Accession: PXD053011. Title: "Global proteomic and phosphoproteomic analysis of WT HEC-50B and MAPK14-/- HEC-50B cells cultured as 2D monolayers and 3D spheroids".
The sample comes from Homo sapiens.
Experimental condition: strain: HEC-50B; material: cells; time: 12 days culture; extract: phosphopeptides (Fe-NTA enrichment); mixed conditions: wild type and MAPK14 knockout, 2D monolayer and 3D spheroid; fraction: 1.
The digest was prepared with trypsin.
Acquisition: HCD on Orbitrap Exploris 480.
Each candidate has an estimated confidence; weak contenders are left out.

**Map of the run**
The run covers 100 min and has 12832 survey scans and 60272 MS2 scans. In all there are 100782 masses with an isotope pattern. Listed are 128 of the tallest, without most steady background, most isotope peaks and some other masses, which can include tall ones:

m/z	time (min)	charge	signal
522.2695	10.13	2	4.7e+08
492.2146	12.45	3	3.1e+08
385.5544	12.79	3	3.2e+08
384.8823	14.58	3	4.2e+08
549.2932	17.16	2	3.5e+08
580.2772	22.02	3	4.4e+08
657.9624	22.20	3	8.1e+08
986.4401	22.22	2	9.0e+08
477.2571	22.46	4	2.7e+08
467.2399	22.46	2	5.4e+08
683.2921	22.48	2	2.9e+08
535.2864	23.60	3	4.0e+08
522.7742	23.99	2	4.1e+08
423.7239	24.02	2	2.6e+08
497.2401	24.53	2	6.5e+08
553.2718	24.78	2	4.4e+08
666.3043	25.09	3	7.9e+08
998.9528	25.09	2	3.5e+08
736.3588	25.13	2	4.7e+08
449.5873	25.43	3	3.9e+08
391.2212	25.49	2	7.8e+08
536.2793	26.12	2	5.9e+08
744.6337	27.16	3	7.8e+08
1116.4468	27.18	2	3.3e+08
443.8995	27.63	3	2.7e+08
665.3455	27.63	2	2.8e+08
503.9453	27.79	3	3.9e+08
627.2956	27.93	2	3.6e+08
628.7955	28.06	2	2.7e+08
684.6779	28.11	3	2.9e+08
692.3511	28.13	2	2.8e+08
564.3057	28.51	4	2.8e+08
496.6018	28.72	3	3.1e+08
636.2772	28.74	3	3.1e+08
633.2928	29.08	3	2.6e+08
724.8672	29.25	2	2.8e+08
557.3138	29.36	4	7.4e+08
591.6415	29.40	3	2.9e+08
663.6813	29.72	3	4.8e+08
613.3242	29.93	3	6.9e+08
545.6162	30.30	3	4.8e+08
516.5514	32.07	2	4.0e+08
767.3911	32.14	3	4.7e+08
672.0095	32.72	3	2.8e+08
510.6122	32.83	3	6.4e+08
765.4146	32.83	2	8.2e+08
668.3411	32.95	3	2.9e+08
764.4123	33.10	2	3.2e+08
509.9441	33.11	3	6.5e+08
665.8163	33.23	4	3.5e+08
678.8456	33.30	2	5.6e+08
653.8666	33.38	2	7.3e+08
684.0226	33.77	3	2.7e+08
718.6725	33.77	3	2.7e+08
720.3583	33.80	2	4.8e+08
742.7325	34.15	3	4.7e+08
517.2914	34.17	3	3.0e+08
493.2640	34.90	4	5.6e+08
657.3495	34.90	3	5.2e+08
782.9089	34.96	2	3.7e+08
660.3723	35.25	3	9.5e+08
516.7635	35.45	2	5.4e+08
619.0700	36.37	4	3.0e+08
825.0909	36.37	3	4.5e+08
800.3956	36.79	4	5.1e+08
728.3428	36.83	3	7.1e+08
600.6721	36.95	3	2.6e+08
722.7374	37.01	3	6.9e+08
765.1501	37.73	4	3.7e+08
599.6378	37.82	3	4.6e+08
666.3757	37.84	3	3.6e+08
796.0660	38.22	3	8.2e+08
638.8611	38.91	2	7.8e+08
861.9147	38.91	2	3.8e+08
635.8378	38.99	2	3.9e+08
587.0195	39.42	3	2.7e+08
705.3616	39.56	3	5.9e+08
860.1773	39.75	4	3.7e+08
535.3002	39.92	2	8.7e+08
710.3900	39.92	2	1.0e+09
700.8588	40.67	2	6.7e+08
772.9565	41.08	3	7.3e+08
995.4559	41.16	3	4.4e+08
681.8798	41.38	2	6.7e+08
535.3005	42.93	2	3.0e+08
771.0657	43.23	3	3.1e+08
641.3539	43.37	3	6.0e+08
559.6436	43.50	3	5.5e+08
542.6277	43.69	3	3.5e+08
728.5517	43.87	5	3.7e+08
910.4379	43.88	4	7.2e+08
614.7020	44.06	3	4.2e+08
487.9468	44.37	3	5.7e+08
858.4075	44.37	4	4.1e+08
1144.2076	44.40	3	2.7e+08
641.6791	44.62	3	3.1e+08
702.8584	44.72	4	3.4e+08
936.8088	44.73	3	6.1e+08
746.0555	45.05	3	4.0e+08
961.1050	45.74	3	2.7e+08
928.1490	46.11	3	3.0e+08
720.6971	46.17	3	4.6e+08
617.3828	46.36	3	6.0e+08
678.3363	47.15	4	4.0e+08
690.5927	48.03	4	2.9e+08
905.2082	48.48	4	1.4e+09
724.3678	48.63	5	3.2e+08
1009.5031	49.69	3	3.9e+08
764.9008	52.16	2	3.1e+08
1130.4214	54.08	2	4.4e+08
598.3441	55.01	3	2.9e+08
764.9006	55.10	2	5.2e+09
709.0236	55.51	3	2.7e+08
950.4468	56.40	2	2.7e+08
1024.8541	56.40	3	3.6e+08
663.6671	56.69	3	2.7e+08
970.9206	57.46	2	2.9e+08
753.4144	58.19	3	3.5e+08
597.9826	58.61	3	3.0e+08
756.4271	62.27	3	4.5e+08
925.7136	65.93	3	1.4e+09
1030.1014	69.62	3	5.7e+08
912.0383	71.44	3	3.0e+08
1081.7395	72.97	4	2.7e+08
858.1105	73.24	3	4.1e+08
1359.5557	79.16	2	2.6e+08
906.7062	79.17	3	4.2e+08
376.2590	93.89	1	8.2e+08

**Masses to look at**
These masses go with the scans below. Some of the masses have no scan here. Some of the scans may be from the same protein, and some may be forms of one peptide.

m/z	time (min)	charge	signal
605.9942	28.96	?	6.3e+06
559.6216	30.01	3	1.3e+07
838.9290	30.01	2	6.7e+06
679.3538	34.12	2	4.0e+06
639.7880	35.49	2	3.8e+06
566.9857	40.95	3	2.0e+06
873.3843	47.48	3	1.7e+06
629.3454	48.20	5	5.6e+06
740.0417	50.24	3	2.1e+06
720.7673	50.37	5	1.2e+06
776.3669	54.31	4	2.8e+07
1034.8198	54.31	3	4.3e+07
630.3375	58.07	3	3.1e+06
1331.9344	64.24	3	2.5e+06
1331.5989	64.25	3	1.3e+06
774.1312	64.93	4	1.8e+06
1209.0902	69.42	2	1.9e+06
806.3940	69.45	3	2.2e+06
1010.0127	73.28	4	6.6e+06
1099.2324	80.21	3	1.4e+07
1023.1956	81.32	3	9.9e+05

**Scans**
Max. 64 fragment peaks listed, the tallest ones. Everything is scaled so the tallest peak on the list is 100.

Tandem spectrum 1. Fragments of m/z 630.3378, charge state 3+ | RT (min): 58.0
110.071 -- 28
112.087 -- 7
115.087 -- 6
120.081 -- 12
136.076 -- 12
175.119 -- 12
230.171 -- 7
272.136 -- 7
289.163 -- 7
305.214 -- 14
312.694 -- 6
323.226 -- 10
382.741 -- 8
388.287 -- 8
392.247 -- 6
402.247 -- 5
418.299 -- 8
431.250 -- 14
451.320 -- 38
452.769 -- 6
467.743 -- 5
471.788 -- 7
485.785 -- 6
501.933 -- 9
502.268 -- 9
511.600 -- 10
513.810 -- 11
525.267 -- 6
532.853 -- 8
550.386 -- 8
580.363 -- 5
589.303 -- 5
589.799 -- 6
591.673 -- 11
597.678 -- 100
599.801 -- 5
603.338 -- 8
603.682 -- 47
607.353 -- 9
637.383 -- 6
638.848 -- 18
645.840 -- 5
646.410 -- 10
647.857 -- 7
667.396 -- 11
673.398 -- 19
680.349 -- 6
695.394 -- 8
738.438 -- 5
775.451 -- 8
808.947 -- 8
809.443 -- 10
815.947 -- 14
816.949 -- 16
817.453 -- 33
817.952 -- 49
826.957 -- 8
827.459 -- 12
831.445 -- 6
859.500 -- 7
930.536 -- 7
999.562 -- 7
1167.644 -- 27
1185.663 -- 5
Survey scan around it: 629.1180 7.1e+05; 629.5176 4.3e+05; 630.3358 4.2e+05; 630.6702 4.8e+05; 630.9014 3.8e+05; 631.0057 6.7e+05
Suggested sequence: (+304.21)-YRPAS(+79.97)ASVSALIGGR
Reliability: 0.99
Assignments:
112.087 → immonium R-NH3
136.076 → immonium Y
175.119 → y1
272.136 → y3-NH3
289.163 → y3
305.214 → tag ion
312.694 → b2++
402.247 → y4
431.250 → b5-H3PO4++
597.678 → parent-H3PO4+++
599.801 → b8-H2O++
603.338 → b9-H3PO4++
607.353 → b2-NH3
638.848 → b10-H3PO4++
673.398 → y7
695.394 → b11-H3PO4++
775.451 → b4-NH3
859.500 → y9
930.536 → y10
999.562 → y11-H3PO4
1167.644 → y13-H3PO4

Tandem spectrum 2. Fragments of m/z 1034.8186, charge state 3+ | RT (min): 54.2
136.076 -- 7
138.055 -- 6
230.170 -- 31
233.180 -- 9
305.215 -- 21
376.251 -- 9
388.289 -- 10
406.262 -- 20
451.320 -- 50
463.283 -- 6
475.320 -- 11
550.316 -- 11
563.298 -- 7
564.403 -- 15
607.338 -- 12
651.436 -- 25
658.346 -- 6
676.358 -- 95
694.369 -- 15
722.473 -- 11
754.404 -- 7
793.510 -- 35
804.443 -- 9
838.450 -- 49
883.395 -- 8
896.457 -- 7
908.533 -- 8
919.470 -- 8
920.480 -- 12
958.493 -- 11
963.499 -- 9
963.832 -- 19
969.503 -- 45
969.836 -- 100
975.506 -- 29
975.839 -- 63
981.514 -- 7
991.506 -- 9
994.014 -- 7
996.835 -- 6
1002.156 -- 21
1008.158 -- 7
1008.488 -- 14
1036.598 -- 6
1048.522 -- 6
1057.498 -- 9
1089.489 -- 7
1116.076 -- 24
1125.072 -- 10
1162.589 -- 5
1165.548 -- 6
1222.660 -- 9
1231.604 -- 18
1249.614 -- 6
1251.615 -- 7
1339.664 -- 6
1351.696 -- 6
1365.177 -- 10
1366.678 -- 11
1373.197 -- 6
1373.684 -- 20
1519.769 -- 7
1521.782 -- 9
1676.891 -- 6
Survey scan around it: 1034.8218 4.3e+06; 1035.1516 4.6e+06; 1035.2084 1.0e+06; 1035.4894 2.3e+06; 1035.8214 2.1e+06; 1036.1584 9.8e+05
Suggested sequence: (+304.21)-TGSGS(+79.97)PFAGNS(+79.97)PAREGEQDAASLK(+304.21)
Reliability: 0.99
Assignments:
305.215 → tag ion
406.262 → b1
451.320 → y1
463.283 → b2
550.316 → b3
564.403 → y2
607.338 → b4
651.436 → y3
676.358 → y10++
722.473 → y4
754.404 → y11++
793.510 → y5
838.450 → y13++
908.533 → y6
920.480 → b7-H3PO4
958.493 → y16-H3PO4++
994.014 → y17-H3PO4++
1002.156 → parent-H3PO4+++
1036.598 → y7
1089.489 → b8
1116.076 → y19-H3PO4++
1162.589 → b10-H3PO4
1222.660 → y9
1351.696 → y10

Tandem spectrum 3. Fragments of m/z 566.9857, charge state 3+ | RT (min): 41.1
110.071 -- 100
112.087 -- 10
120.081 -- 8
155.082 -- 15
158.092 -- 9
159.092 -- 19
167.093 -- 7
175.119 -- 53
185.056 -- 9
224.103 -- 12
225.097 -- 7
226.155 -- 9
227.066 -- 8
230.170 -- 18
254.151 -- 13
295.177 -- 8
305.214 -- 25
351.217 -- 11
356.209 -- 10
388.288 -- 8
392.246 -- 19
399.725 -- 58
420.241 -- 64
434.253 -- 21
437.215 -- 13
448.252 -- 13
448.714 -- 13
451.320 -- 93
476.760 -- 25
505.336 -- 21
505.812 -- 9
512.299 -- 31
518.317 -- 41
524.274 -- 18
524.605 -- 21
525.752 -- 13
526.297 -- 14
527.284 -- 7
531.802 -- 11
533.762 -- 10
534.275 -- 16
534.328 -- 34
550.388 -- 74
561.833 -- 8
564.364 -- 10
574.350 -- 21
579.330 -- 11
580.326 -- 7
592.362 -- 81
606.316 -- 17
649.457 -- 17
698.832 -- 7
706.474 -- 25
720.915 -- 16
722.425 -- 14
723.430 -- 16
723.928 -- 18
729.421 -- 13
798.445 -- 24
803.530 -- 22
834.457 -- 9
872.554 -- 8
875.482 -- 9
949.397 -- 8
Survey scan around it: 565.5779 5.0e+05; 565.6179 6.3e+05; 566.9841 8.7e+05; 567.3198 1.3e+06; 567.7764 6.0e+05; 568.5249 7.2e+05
Suggested sequence: (+304.21)-SLSHS(+79.97)PGVVK(+304.21)
Reliability: 0.99
Assignments:
110.071 → immonium H
155.082 → int. PG
225.097 → int. SH
254.151 → int. PGV
305.214 → tag ion
356.209 → b4-H2O++
392.246 → b1
399.725 → b5-H3PO4++
448.252 → b6-H3PO4++
448.714 → b5++
451.320 → y1
476.760 → b7-H3PO4++
525.752 → b7++
526.297 → b8-H3PO4++
534.328 → parent-H3PO4+++
550.388 → y2
564.364 → a3
574.350 → b3-H2O
592.362 → b3
649.457 → y3
706.474 → y4
729.421 → b4
798.445 → b5-H3PO4
803.530 → y5
872.554 → y6-H3PO4

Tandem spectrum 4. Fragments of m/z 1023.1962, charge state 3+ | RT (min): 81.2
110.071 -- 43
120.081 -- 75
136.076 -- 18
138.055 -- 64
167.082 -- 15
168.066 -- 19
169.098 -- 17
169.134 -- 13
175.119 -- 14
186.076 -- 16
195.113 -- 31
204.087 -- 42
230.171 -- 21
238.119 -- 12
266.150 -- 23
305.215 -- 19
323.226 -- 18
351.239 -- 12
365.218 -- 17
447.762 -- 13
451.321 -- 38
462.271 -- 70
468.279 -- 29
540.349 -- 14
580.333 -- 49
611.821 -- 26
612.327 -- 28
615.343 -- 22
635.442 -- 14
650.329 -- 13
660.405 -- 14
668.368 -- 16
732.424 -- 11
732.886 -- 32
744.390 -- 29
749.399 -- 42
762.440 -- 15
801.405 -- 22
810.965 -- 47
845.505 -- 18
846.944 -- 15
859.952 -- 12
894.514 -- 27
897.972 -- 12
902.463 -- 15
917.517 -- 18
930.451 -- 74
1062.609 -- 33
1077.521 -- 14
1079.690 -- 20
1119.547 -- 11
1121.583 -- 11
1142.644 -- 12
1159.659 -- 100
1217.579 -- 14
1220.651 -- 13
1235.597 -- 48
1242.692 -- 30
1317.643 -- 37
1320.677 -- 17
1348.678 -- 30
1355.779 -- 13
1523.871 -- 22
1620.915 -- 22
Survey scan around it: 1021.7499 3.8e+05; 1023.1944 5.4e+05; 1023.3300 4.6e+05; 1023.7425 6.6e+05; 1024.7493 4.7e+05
Suggested sequence: no peptide assigned

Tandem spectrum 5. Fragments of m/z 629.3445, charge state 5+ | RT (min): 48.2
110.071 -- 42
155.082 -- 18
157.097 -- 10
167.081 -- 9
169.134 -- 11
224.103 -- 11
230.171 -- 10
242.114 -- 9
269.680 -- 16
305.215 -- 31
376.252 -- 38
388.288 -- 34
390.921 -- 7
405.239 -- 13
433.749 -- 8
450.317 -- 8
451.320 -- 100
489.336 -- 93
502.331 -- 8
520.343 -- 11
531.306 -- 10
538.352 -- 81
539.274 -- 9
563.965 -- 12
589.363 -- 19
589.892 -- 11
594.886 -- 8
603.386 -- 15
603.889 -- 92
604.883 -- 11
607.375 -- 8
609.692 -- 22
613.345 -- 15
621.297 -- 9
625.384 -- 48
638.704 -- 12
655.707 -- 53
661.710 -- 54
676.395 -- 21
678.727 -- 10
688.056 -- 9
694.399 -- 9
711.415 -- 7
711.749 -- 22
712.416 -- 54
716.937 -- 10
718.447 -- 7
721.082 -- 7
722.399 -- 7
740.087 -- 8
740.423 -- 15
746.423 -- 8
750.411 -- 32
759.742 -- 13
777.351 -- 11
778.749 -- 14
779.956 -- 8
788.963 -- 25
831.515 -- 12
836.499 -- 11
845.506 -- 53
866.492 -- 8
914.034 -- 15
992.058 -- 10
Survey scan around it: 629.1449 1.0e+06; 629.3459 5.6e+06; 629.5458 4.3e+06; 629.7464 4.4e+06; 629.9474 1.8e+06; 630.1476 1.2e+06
Suggested sequence: (+304.21)-ALPTSK(+304.21)PEGSLHSS(+79.97)PVGPSSSK(+304.21)
Reliability: 0.80
Competing matches: (+304.21)-ALPTSK(+304.21)PEGSLHS(+79.97)SPVGPSSSK(+304.21), probability 0.20
The doubt is over which residue is modified.
Assignments for the leading candidate:
110.071 → immonium H
155.082 → int. GP
157.097 → int. VG
224.103 → int. GPS-H2O
242.114 → int. GPS
269.680 → y2++
305.215 → tag ion
376.252 → b1
405.239 → y5++
433.749 → y6++
451.320 → y1
489.336 → b2
520.343 → y2-H2O
538.352 → y2
594.886 → b6-H2O++
603.889 → b6++
607.375 → y3-H2O
609.692 → b12+++
621.297 → int. PEGSLH
625.384 → y3
638.704 → b13+++
694.399 → y4-H2O
712.416 → y4
716.937 → b8++
718.447 → int. PTSK(+304.21)
759.742 → b16+++
778.749 → b17+++
779.956 → b10-H2O++
788.963 → b10++
836.499 → b11-H2O++
845.506 → b11++
866.492 → y6
914.034 → b12++
992.058 → b14-H3PO4++

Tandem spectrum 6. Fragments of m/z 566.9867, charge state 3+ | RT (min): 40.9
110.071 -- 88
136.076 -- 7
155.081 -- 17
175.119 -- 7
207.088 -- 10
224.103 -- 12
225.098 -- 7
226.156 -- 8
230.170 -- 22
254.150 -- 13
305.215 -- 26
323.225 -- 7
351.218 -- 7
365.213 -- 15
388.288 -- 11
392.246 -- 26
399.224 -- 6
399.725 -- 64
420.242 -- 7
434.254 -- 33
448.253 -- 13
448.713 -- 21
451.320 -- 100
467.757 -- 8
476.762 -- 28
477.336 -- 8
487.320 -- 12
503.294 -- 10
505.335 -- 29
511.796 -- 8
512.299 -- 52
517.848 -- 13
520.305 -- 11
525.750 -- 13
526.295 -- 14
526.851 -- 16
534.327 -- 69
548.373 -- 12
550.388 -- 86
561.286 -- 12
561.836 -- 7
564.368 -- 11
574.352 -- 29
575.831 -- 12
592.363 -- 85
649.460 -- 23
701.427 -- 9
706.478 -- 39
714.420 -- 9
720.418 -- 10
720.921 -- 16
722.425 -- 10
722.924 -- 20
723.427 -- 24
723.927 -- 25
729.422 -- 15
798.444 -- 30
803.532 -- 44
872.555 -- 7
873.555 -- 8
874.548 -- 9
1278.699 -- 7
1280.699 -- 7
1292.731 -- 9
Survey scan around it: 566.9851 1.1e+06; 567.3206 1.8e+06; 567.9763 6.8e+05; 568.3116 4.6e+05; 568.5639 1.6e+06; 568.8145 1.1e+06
The same precursor as scan 3 and at about the same time. Recurring here: that scan's b4, b5++, b7++, y1, y2, y3, y4 and y5.
Suggested sequence: (+304.21)-SLSHS(+79.97)PGVVK(+304.21)
Reliability: 0.99
Assignments:
110.071 → immonium H
155.081 → int. PG
207.088 → int. SH-H2O
225.098 → int. SH
254.150 → int. PGV
305.215 → tag ion
365.213 → b4++
392.246 → b1
399.725 → b5-H3PO4++
448.253 → b6-H3PO4++
448.713 → b5++
451.320 → y1
476.762 → b7-H3PO4++
477.336 → a2
487.320 → b2-H2O
505.335 → b2
525.750 → b7++
526.295 → b8-H3PO4++
534.327 → parent-H3PO4+++
550.388 → y2
564.368 → a3
574.352 → b3-H2O
575.831 → b9-H3PO4++
592.363 → b3
649.460 → y3
701.427 → a4
706.478 → y4
729.422 → b4
798.444 → b5-H3PO4
803.532 → y5
872.555 → y6-H3PO4

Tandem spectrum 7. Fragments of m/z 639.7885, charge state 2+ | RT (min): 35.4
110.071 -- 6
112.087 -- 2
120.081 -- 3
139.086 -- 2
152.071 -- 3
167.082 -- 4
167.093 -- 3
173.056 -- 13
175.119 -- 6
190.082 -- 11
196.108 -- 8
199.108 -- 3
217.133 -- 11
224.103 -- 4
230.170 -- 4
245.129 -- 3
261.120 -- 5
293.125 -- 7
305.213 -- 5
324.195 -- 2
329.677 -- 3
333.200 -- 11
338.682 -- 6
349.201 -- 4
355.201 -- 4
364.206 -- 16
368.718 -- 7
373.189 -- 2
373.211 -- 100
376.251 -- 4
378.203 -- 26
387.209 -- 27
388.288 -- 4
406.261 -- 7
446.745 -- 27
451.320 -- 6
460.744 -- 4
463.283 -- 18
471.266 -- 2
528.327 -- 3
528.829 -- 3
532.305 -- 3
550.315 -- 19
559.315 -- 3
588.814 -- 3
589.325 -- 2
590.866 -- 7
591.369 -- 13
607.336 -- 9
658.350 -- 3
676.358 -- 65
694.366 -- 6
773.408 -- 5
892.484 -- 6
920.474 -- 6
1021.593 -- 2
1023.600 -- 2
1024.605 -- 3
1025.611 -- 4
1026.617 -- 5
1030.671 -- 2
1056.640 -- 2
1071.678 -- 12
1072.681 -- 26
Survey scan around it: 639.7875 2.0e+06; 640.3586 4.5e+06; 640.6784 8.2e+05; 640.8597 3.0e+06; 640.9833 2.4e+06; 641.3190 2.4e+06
Against scan 2, this peptide measures about 1823.87 Da lighter. The peaks in common include scan 2's b1, b2, b3 and b4.
Suggested sequence: (+304.21)-TGSGS(+79.97)PFAGN
Reliability: 0.99
Assignments:
120.081 → immonium F
173.056 → y2-NH3
190.082 → y2
261.120 → y3
305.213 → tag ion
373.189 → int. PFAG
406.261 → b1
463.283 → b2
532.305 → b3-H2O
550.315 → b3
589.325 → b4-H2O
607.336 → b4
676.358 → b5-H3PO4
773.408 → b6-H3PO4
920.474 → b7-H3PO4

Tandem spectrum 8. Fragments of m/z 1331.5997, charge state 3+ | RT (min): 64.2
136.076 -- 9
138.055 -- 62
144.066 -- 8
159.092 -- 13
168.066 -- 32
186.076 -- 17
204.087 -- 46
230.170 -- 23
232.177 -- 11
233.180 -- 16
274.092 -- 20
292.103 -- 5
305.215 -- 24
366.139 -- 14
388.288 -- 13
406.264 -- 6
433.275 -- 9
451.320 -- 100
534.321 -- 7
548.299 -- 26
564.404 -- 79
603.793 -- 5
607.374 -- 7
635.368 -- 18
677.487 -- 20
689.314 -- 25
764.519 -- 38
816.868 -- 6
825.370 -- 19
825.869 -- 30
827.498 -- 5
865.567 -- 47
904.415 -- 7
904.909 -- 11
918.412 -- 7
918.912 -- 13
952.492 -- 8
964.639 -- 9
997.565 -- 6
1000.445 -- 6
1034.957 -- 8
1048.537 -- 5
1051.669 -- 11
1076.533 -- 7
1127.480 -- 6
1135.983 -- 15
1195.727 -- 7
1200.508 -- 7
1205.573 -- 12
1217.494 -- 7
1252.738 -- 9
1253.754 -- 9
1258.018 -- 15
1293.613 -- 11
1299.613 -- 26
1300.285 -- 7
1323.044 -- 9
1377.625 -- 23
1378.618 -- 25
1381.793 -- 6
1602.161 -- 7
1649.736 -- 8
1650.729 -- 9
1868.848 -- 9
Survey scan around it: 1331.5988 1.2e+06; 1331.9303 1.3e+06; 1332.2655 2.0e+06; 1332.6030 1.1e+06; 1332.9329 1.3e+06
Suggested sequence: (+304.21)-QDRENEEGDTGNWYSS(+79.97)DEDEGGSSVTSILK(+304.21)
Reliability: 0.45
Competing matches: (+304.21)-QDRENEEGDTGNWYS(+79.97)SDEDEGGSSVTSILK(+304.21), probability 0.45; (+304.21)-QDRENEEGDTGNWY(+79.97)SSDEDEGGSSVTSILK(+304.21), probability 0.05
The doubt is over which residue is modified.
Assignments for the leading candidate:
136.076 → immonium Y
159.092 → immonium W
305.215 → tag ion
433.275 → b1
451.320 → y1
548.299 → b2
564.404 → y2
677.487 → y3
689.314 → b9++
764.519 → y4
825.370 → b12++
825.869 → b12++ isotope
865.567 → y5
918.412 → b13++
918.912 → b13++ isotope
964.639 → y6
1034.957 → b15-NH3++
1048.537 → a6
1051.669 → y7
1076.533 → b6
1195.727 → y9
1205.573 → b7
1252.738 → y10
1377.625 → b9
1378.618 → b9 isotope
1381.793 → y11
1649.736 → b12
1650.729 → b12 isotope

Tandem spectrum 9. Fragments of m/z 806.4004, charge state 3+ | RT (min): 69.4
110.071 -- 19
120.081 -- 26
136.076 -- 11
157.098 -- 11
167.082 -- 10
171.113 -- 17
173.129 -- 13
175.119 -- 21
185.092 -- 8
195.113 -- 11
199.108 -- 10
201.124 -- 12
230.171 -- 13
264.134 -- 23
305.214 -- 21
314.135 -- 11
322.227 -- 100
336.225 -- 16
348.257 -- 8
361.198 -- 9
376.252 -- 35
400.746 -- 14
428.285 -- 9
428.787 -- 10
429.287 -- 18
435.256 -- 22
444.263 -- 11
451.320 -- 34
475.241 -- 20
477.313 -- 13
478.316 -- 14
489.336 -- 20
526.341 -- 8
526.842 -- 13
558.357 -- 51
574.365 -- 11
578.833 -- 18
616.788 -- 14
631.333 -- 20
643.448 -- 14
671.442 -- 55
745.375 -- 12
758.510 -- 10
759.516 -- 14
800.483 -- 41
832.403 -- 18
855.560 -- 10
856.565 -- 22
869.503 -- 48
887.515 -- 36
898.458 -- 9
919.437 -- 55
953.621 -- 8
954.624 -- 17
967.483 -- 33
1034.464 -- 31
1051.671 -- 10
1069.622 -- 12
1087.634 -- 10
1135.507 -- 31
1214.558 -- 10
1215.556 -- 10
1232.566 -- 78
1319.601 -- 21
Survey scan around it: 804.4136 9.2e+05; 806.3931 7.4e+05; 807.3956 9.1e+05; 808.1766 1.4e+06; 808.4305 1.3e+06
Suggested sequence: (+304.21)-ALS(+79.97)IESLSPTDSSNGVNWR
Reliability: 0.90
Assignments:
157.098 → int. GV
167.082 → int. SP-H2O
171.113 → int. PT-CO
173.129 → int. SL-CO
175.119 → y1
185.092 → int. SP
199.108 → int. PT
201.124 → int. SL
305.214 → tag ion
314.135 → int. PTD
348.257 → a1
361.198 → y2
376.252 → b1
475.241 → y3
489.336 → b2
558.357 → b3-H3PO4
616.788 → y11++
631.333 → y5
671.442 → b4-H3PO4
745.375 → y6
800.483 → b5-H3PO4
832.403 → y7
887.515 → b6-H3PO4
898.458 → b5
919.437 → y8
967.483 → b6-H2O
1034.464 → y9
1087.634 → b8-H3PO4
1135.507 → y10
1214.558 → y11-H2O
1215.556 → y11-H2O isotope
1232.566 → y11
1319.601 → y12

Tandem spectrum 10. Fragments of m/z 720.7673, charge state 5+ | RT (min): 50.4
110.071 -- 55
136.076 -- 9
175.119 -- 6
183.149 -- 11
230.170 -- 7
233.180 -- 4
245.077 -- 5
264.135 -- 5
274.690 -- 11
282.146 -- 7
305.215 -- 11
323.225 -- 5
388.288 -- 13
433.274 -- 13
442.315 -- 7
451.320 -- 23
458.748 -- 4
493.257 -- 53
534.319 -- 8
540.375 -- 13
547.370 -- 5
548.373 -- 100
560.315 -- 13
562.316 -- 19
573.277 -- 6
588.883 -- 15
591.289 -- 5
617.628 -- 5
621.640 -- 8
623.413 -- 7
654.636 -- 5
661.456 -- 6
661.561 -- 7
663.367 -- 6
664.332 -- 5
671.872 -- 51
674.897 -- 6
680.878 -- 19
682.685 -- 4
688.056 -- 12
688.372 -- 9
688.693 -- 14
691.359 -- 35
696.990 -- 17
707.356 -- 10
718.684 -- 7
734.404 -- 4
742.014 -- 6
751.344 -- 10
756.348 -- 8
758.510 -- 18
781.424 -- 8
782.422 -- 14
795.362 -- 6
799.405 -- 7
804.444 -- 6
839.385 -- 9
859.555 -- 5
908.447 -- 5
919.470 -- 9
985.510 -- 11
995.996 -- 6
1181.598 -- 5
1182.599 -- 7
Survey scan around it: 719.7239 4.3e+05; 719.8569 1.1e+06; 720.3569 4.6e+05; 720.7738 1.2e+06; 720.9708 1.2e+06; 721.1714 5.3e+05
Suggested sequence: (+304.21)-YREYS(+79.97)PPYAPSHQQYPPSHATPLPK(+304.21)
Reliability: 0.90
Assignments:
110.071 → immonium H
136.076 → immonium Y
264.135 → int. PPS-H2O
274.690 → y2++
282.146 → int. PPS
305.215 → tag ion
451.320 → y1
458.748 → b4++
493.257 → b5-H3PO4++
548.373 → y2
591.289 → int. PPSHAT
661.456 → y3
674.897 → y10++
696.990 → b14+++
707.356 → b9-H3PO4++
751.344 → b15+++
756.348 → b9++
758.510 → y4
799.405 → b11-H3PO4++
839.385 → b11-H2O++
859.555 → y5
985.510 → b5-H3PO4
995.996 → b14-H3PO4++

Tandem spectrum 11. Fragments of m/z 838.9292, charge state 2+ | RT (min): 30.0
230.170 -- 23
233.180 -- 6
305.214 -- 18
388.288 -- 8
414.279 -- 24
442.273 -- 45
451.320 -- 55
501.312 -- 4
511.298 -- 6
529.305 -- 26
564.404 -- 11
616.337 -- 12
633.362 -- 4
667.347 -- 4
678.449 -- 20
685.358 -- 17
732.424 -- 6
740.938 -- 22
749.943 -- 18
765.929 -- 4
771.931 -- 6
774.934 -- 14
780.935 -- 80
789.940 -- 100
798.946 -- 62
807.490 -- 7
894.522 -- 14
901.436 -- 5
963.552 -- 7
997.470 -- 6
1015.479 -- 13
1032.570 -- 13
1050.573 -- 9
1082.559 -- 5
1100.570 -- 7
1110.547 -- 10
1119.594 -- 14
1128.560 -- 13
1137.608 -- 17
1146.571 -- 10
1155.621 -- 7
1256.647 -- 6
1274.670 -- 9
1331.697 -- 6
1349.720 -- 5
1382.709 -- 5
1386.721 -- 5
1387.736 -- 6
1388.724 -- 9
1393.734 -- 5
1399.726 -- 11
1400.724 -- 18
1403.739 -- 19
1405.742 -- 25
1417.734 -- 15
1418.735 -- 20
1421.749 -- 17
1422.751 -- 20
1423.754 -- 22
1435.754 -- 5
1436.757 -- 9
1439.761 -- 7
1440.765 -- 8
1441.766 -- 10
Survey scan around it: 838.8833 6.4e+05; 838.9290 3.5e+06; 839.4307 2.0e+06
Suggested sequence: (+304.21)-HSSS(+79.97)SENIK(+304.21)
Reliability: 0.95
Assignments:
305.214 → tag ion
414.279 → a1
442.273 → b1
451.320 → y1
501.312 → a2
511.298 → b2-H2O
529.305 → b2
564.404 → y2
616.337 → b3
678.449 → y3
685.358 → b4-H3PO4
789.940 → parent-H3PO4++
807.490 → y4
894.522 → y5
901.436 → b6-H3PO4
963.552 → y6-H3PO4
1015.479 → b7-H3PO4
1050.573 → y7-H3PO4
1128.560 → b8-H3PO4
1137.608 → y8-H3PO4

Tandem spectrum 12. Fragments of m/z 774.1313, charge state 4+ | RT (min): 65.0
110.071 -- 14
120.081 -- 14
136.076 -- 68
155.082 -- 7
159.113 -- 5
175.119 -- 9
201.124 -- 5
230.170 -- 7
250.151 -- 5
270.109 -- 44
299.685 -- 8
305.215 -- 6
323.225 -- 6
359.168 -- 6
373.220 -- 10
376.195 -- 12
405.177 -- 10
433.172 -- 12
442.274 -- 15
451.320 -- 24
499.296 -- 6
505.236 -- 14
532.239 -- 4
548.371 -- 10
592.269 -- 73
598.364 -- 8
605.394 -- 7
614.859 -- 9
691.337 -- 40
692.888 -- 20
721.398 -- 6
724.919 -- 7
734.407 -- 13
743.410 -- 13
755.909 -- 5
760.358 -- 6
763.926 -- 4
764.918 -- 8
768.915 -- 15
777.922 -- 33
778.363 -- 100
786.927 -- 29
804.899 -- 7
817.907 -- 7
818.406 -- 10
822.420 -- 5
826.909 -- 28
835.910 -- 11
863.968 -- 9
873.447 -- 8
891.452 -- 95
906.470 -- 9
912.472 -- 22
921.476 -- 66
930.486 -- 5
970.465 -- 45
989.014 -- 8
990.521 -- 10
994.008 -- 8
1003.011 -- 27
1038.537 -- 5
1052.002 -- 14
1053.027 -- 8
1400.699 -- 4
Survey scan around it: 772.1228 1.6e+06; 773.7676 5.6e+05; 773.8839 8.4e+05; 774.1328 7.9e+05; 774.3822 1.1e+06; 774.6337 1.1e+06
Suggested sequence: (+304.21)-HGVFLVRDSS(+79.97)TSPGDYVLSVSENSR as its M+1 isotope
Reliability: 0.55
Competing matches: (+304.21)-HGVFLVRDS(+79.97)STSPGDYVLSVSENSR as its M+1 isotope, probability 0.40
The doubt is over which residue is modified.
Assignments for the leading candidate:
110.071 → immonium H
120.081 → immonium F
136.076 → immonium Y
155.082 → int. PG
175.119 → y1
201.124 → int. LS
250.151 → b2++
270.109 → int. PGD
299.685 → b3++
305.215 → tag ion
359.168 → y3-NH3
373.220 → b4++
376.195 → y3
433.172 → int. PGDY
442.274 → b1
499.296 → b2
505.236 → y4
532.239 → int. PGDYV
592.269 → y5
598.364 → b3
614.859 → b8++
691.337 → y6
692.888 → b10-H3PO4++
743.410 → b11-H3PO4++
760.358 → y7-H2O
778.363 → y7
786.927 → b12-H3PO4++
826.909 → b12-H2O++
835.910 → b12++
863.968 → b14-H3PO4++
873.447 → y8-H2O
891.452 → y8
921.476 → b15-H3PO4++
970.465 → b15++
990.521 → y9
1003.011 → b16-H3PO4++
1052.002 → b16++

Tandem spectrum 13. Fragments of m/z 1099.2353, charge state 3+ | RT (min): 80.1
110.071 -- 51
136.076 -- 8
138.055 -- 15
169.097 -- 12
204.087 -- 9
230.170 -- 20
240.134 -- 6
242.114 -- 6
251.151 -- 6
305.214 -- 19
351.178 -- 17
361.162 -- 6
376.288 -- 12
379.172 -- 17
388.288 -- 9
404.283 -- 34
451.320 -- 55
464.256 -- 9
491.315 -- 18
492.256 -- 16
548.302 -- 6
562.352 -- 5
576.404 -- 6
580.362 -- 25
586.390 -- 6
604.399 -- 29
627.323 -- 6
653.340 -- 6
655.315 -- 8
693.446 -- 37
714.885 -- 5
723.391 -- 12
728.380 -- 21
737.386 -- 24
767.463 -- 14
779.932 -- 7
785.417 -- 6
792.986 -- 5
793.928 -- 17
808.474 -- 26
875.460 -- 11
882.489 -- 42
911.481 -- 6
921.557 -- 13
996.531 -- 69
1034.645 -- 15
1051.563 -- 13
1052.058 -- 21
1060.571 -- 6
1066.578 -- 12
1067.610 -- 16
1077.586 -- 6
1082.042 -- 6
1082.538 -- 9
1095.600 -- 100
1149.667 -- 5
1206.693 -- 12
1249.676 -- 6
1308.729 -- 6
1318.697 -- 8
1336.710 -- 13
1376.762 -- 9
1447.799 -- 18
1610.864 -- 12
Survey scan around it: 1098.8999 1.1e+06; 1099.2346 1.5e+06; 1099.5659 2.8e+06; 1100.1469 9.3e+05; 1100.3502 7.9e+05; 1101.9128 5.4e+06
Suggested sequence: (+304.21)-VSIYDNVPGSHLYAS(+79.97)TGDLLDLEK(+304.21) as its M+1 isotope
Reliability: 0.60
Competing matches: (+304.21)-VSIYDNVPGSHLYAST(+79.97)GDLLDLEK(+304.21) as its M+1 isotope, probability 0.35
The doubt is over which residue is modified.
Assignments for the leading candidate:
110.071 → immonium H
136.076 → immonium Y
242.114 → int. PGS
251.151 → int. HL
305.214 → tag ion
376.288 → a1
379.172 → int. PGSH
404.283 → b1
451.320 → y1
491.315 → b2
492.256 → int. PGSHL
562.352 → y2-H2O
576.404 → a3
580.362 → y2
586.390 → b3-H2O
604.399 → b3
655.315 → int. PGSHLY
693.446 → y3
728.380 → b11-H2O++
737.386 → b11++
767.463 → b4
785.417 → b12-NH3++
793.928 → b12++
808.474 → y4
875.460 → b13++
882.489 → b5
921.557 → y5
996.531 → b6
1034.645 → y6
1051.563 → y17-H3PO4++
1052.058 → y17-H3PO4++ isotope
1067.610 → a7
1077.586 → b7-H2O
1082.042 → b18-H3PO4++
1082.538 → b18-H3PO4++ isotope
1095.600 → b7
1149.667 → y7
1206.693 → y8
1249.676 → b9
1318.697 → b10-H2O
1336.710 → b10
1376.762 → y10-H3PO4
1447.799 → y11-H3PO4
1610.864 → y12-H3PO4

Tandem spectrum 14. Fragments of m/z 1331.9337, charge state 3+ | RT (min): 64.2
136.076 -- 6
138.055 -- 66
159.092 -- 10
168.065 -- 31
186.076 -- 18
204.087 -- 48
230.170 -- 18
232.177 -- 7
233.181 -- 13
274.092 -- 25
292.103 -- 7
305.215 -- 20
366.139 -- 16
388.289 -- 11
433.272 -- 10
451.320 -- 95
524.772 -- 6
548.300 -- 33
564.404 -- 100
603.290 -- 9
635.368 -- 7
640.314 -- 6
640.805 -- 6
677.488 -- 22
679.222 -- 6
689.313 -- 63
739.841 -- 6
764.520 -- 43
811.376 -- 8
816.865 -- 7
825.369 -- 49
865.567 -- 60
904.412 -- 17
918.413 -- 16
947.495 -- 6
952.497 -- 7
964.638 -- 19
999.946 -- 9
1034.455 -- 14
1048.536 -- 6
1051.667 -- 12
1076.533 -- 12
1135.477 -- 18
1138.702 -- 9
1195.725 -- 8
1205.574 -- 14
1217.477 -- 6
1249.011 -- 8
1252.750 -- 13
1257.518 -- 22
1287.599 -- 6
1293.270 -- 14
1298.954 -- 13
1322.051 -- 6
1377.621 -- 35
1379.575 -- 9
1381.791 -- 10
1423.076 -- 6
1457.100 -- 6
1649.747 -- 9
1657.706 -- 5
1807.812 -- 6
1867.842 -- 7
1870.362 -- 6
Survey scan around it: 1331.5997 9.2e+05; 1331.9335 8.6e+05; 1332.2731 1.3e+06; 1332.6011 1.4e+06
Suggested sequence: (+304.21)-QDRENEEGDTGNWYS(+79.97)SDEDEGGSSVTSILK(+304.21) as its M+1 isotope
Reliability: 0.85
Competing matches: (+304.21)-QDRENEEGDTGNWYSS(+79.97)DEDEGGSSVTSILK(+304.21) as its M+1 isotope, probability 0.10
The doubt is over which residue is modified.
Assignments for the leading candidate:
136.076 → immonium Y
159.092 → immonium W
305.215 → tag ion
433.272 → b1
451.320 → y1
548.300 → b2
564.404 → y2
603.290 → b7++
677.488 → y3
689.313 → b9++
739.841 → b10++
764.520 → y4
816.865 → b12-NH3++
825.369 → b12++
865.567 → y5
918.413 → b13++
947.495 → b5
964.638 → y6
999.946 → b14++
1034.455 → b15-H3PO4++
1048.536 → a6
1051.667 → y7
1076.533 → b6
1135.477 → b17-H3PO4++
1138.702 → y8
1195.725 → y9
1205.574 → b7
1252.750 → y10
1257.518 → b19-H3PO4++
1298.954 → parent-H3PO4+++
1322.051 → b20-H3PO4++
1377.621 → b9
1381.791 → y11
1649.747 → b12

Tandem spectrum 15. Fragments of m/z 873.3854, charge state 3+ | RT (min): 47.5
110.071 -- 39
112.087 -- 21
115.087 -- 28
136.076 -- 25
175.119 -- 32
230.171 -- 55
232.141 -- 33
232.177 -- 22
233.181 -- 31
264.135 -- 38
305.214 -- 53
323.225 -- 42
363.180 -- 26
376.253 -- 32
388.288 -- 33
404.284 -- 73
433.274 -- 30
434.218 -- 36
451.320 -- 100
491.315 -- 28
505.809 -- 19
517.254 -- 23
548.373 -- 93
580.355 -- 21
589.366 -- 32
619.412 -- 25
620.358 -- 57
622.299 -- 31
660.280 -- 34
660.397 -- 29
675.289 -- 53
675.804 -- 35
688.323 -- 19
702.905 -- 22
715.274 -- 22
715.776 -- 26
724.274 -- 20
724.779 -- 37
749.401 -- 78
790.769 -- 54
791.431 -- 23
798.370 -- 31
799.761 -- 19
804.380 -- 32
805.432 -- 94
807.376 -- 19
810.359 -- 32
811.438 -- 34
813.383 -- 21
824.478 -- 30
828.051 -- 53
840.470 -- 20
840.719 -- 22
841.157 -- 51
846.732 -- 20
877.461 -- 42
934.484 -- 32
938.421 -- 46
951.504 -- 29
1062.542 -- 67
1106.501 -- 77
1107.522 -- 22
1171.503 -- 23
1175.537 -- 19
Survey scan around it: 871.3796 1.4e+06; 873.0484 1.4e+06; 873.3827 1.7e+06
Suggested sequence: (+304.21)-AS(+79.97)C(+57.02)RC(+57.02)ESGYTGQHC(+57.02)EK(+304.21)
Reliability: 0.30
Competing matches: (+304.21)-ASC(+57.02)RC(+57.02)ES(+79.97)GYTGQHC(+57.02)EK(+304.21), probability 0.15; (+304.21)-ASC(+57.02)RC(+57.02)ESGYT(+79.97)GQHC(+57.02)EK(+304.21), probability 0.05; (+304.21)-ASC(+57.02)RC(+57.02)ESGY(+79.97)TGQHC(+57.02)EK(+304.21), probability 0.05; something else, probability 0.45
The doubt is over which residue is modified.
Assignments for the leading candidate:
110.071 → immonium H
112.087 → immonium R-NH3
136.076 → immonium Y
305.214 → tag ion
376.253 → b1
451.320 → y1
580.355 → y2
675.289 → a3
840.719 → parent-H3PO4+++
877.461 → y4
1062.542 → y6

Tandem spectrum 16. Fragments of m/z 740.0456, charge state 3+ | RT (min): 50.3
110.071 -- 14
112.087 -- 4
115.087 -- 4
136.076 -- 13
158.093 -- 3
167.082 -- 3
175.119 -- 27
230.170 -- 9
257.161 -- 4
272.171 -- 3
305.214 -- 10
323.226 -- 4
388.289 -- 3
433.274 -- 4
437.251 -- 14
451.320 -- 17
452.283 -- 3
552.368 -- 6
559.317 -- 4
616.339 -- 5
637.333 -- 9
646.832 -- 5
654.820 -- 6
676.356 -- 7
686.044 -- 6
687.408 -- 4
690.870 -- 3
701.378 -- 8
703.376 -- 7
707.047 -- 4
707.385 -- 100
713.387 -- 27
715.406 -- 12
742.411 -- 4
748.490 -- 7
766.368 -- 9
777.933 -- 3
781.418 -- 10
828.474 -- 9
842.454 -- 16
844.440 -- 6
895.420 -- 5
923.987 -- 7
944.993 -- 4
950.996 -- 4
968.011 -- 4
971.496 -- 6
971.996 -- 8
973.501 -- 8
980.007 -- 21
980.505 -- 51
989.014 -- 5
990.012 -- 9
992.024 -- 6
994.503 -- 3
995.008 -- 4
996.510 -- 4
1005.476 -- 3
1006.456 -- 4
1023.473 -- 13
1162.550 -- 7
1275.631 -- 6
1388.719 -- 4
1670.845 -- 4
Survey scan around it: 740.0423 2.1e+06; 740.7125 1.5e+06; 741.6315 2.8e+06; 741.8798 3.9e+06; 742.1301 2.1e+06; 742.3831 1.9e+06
Suggested sequence: (+304.21)-QGS(+79.97)GVILRQEEAEYVR
Reliability: 0.99
Assignments:
112.087 → immonium R-NH3
136.076 → immonium Y
158.093 → y1-NH3
175.119 → y1
257.161 → y2-NH3
305.214 → tag ion
433.274 → b1
437.251 → y3
559.317 → b3-H3PO4
616.339 → b4-H3PO4
637.333 → y5
646.832 → y10++
703.376 → y11++
707.385 → parent-H3PO4+++
715.406 → b5-H3PO4
742.411 → b11-H3PO4++
766.368 → y6
777.933 → b12-H3PO4++
781.418 → y13++
842.454 → b13-H3PO4++
844.440 → y15-H3PO4++
895.420 → y7
923.987 → b14-H3PO4++
1005.476 → y8-H2O
1006.456 → y8-NH3
1023.473 → y8
1162.550 → y9-NH3
1275.631 → y10-NH3
1388.719 → y11-NH3

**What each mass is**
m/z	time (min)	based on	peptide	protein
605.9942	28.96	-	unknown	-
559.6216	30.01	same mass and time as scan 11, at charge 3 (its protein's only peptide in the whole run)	(+304.21)-HSSS(+79.97)SENIK(+304.21)	SSH2 (rests on one peptide)
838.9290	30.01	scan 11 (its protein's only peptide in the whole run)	(+304.21)-HSSS(+79.97)SENIK(+304.21)	SSH2 (rests on one peptide)
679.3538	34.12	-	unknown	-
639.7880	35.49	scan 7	(+304.21)-TGSGS(+79.97)PFAGN	ZC3H4
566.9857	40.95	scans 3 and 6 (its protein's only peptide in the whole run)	(+304.21)-SLSHS(+79.97)PGVVK(+304.21)	SSH2 (rests on one peptide)
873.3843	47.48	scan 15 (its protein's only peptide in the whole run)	(+304.21)-AS(+79.97)C(+57.02)RC(+57.02)ESGYTGQHC(+57.02)EK(+304.21) (only a guess)	TMEFF1, if the peptide is right (rests on one peptide)
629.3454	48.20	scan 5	(+304.21)-ALPTSK(+304.21)PEGSLHSS(+79.97)PVGPSSSK(+304.21) (site uncertain)	ZC3H4
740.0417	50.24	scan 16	(+304.21)-QGS(+79.97)GVILRQEEAEYVR	CRK (or a close relative)
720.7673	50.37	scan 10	(+304.21)-YREYS(+79.97)PPYAPSHQQYPPSHATPLPK(+304.21)	ZC3H4
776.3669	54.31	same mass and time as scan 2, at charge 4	(+304.21)-TGSGS(+79.97)PFAGNS(+79.97)PAREGEQDAASLK(+304.21)	ZC3H4
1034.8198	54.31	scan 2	(+304.21)-TGSGS(+79.97)PFAGNS(+79.97)PAREGEQDAASLK(+304.21)	ZC3H4
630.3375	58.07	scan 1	(+304.21)-YRPAS(+79.97)ASVSALIGGR	CRK
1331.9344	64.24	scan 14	(+304.21)-QDRENEEGDTGNWYS(+79.97)SDEDEGGSSVTSILK(+304.21) as its M+1 isotope (site uncertain)	ZC3H4
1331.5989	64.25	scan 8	(+304.21)-QDRENEEGDTGNWYSS(+79.97)DEDEGGSSVTSILK(+304.21) (site uncertain)	ZC3H4
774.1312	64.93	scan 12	(+304.21)-HGVFLVRDSS(+79.97)TSPGDYVLSVSENSR as its M+1 isotope (site uncertain)	CRK (or a close relative)
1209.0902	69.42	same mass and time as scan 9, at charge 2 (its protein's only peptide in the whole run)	(+304.21)-ALS(+79.97)IESLSPTDSSNGVNWR	STARD13 (rests on one peptide)
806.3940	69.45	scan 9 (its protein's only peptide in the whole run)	(+304.21)-ALS(+79.97)IESLSPTDSSNGVNWR	STARD13 (rests on one peptide)
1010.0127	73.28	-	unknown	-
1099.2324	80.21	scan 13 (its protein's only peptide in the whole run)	(+304.21)-VSIYDNVPGSHLYAS(+79.97)TGDLLDLEK(+304.21) as its M+1 isotope (site uncertain)	STARD13 (rests on one peptide)
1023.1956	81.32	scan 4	unknown	-

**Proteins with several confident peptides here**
- Scans 1, 12 and 16: 3 peptides of Isoform Crk-I of Adapter molecule crk (CRK, P46108-2). These scans cover residues 32-56, 123-138 and 190-204 of its 204 residues. 2 of the peptides could also come from a close relative.
- Scans 2, 5, 7, 8, 10 and 14: 5 peptides of Zinc finger CCCH domain-containing protein 4 (ZC3H4, Q9UPT8). These scans cover residues 155-179, 793-822, 895-916 and 1265-1288 of its 1303 residues.
- Scans 3, 6 and 11: 2 peptides of Protein phosphatase Slingshot homolog 2 (SSH2, Q76I76). These scans cover residues 1214-1232 of its 1423 residues.
- Scans 9 and 13: 2 peptides of StAR-related lipid transfer protein 13 (STARD13, Q9Y3M8). These scans cover residues 409-427 and 456-479 of its 1113 residues.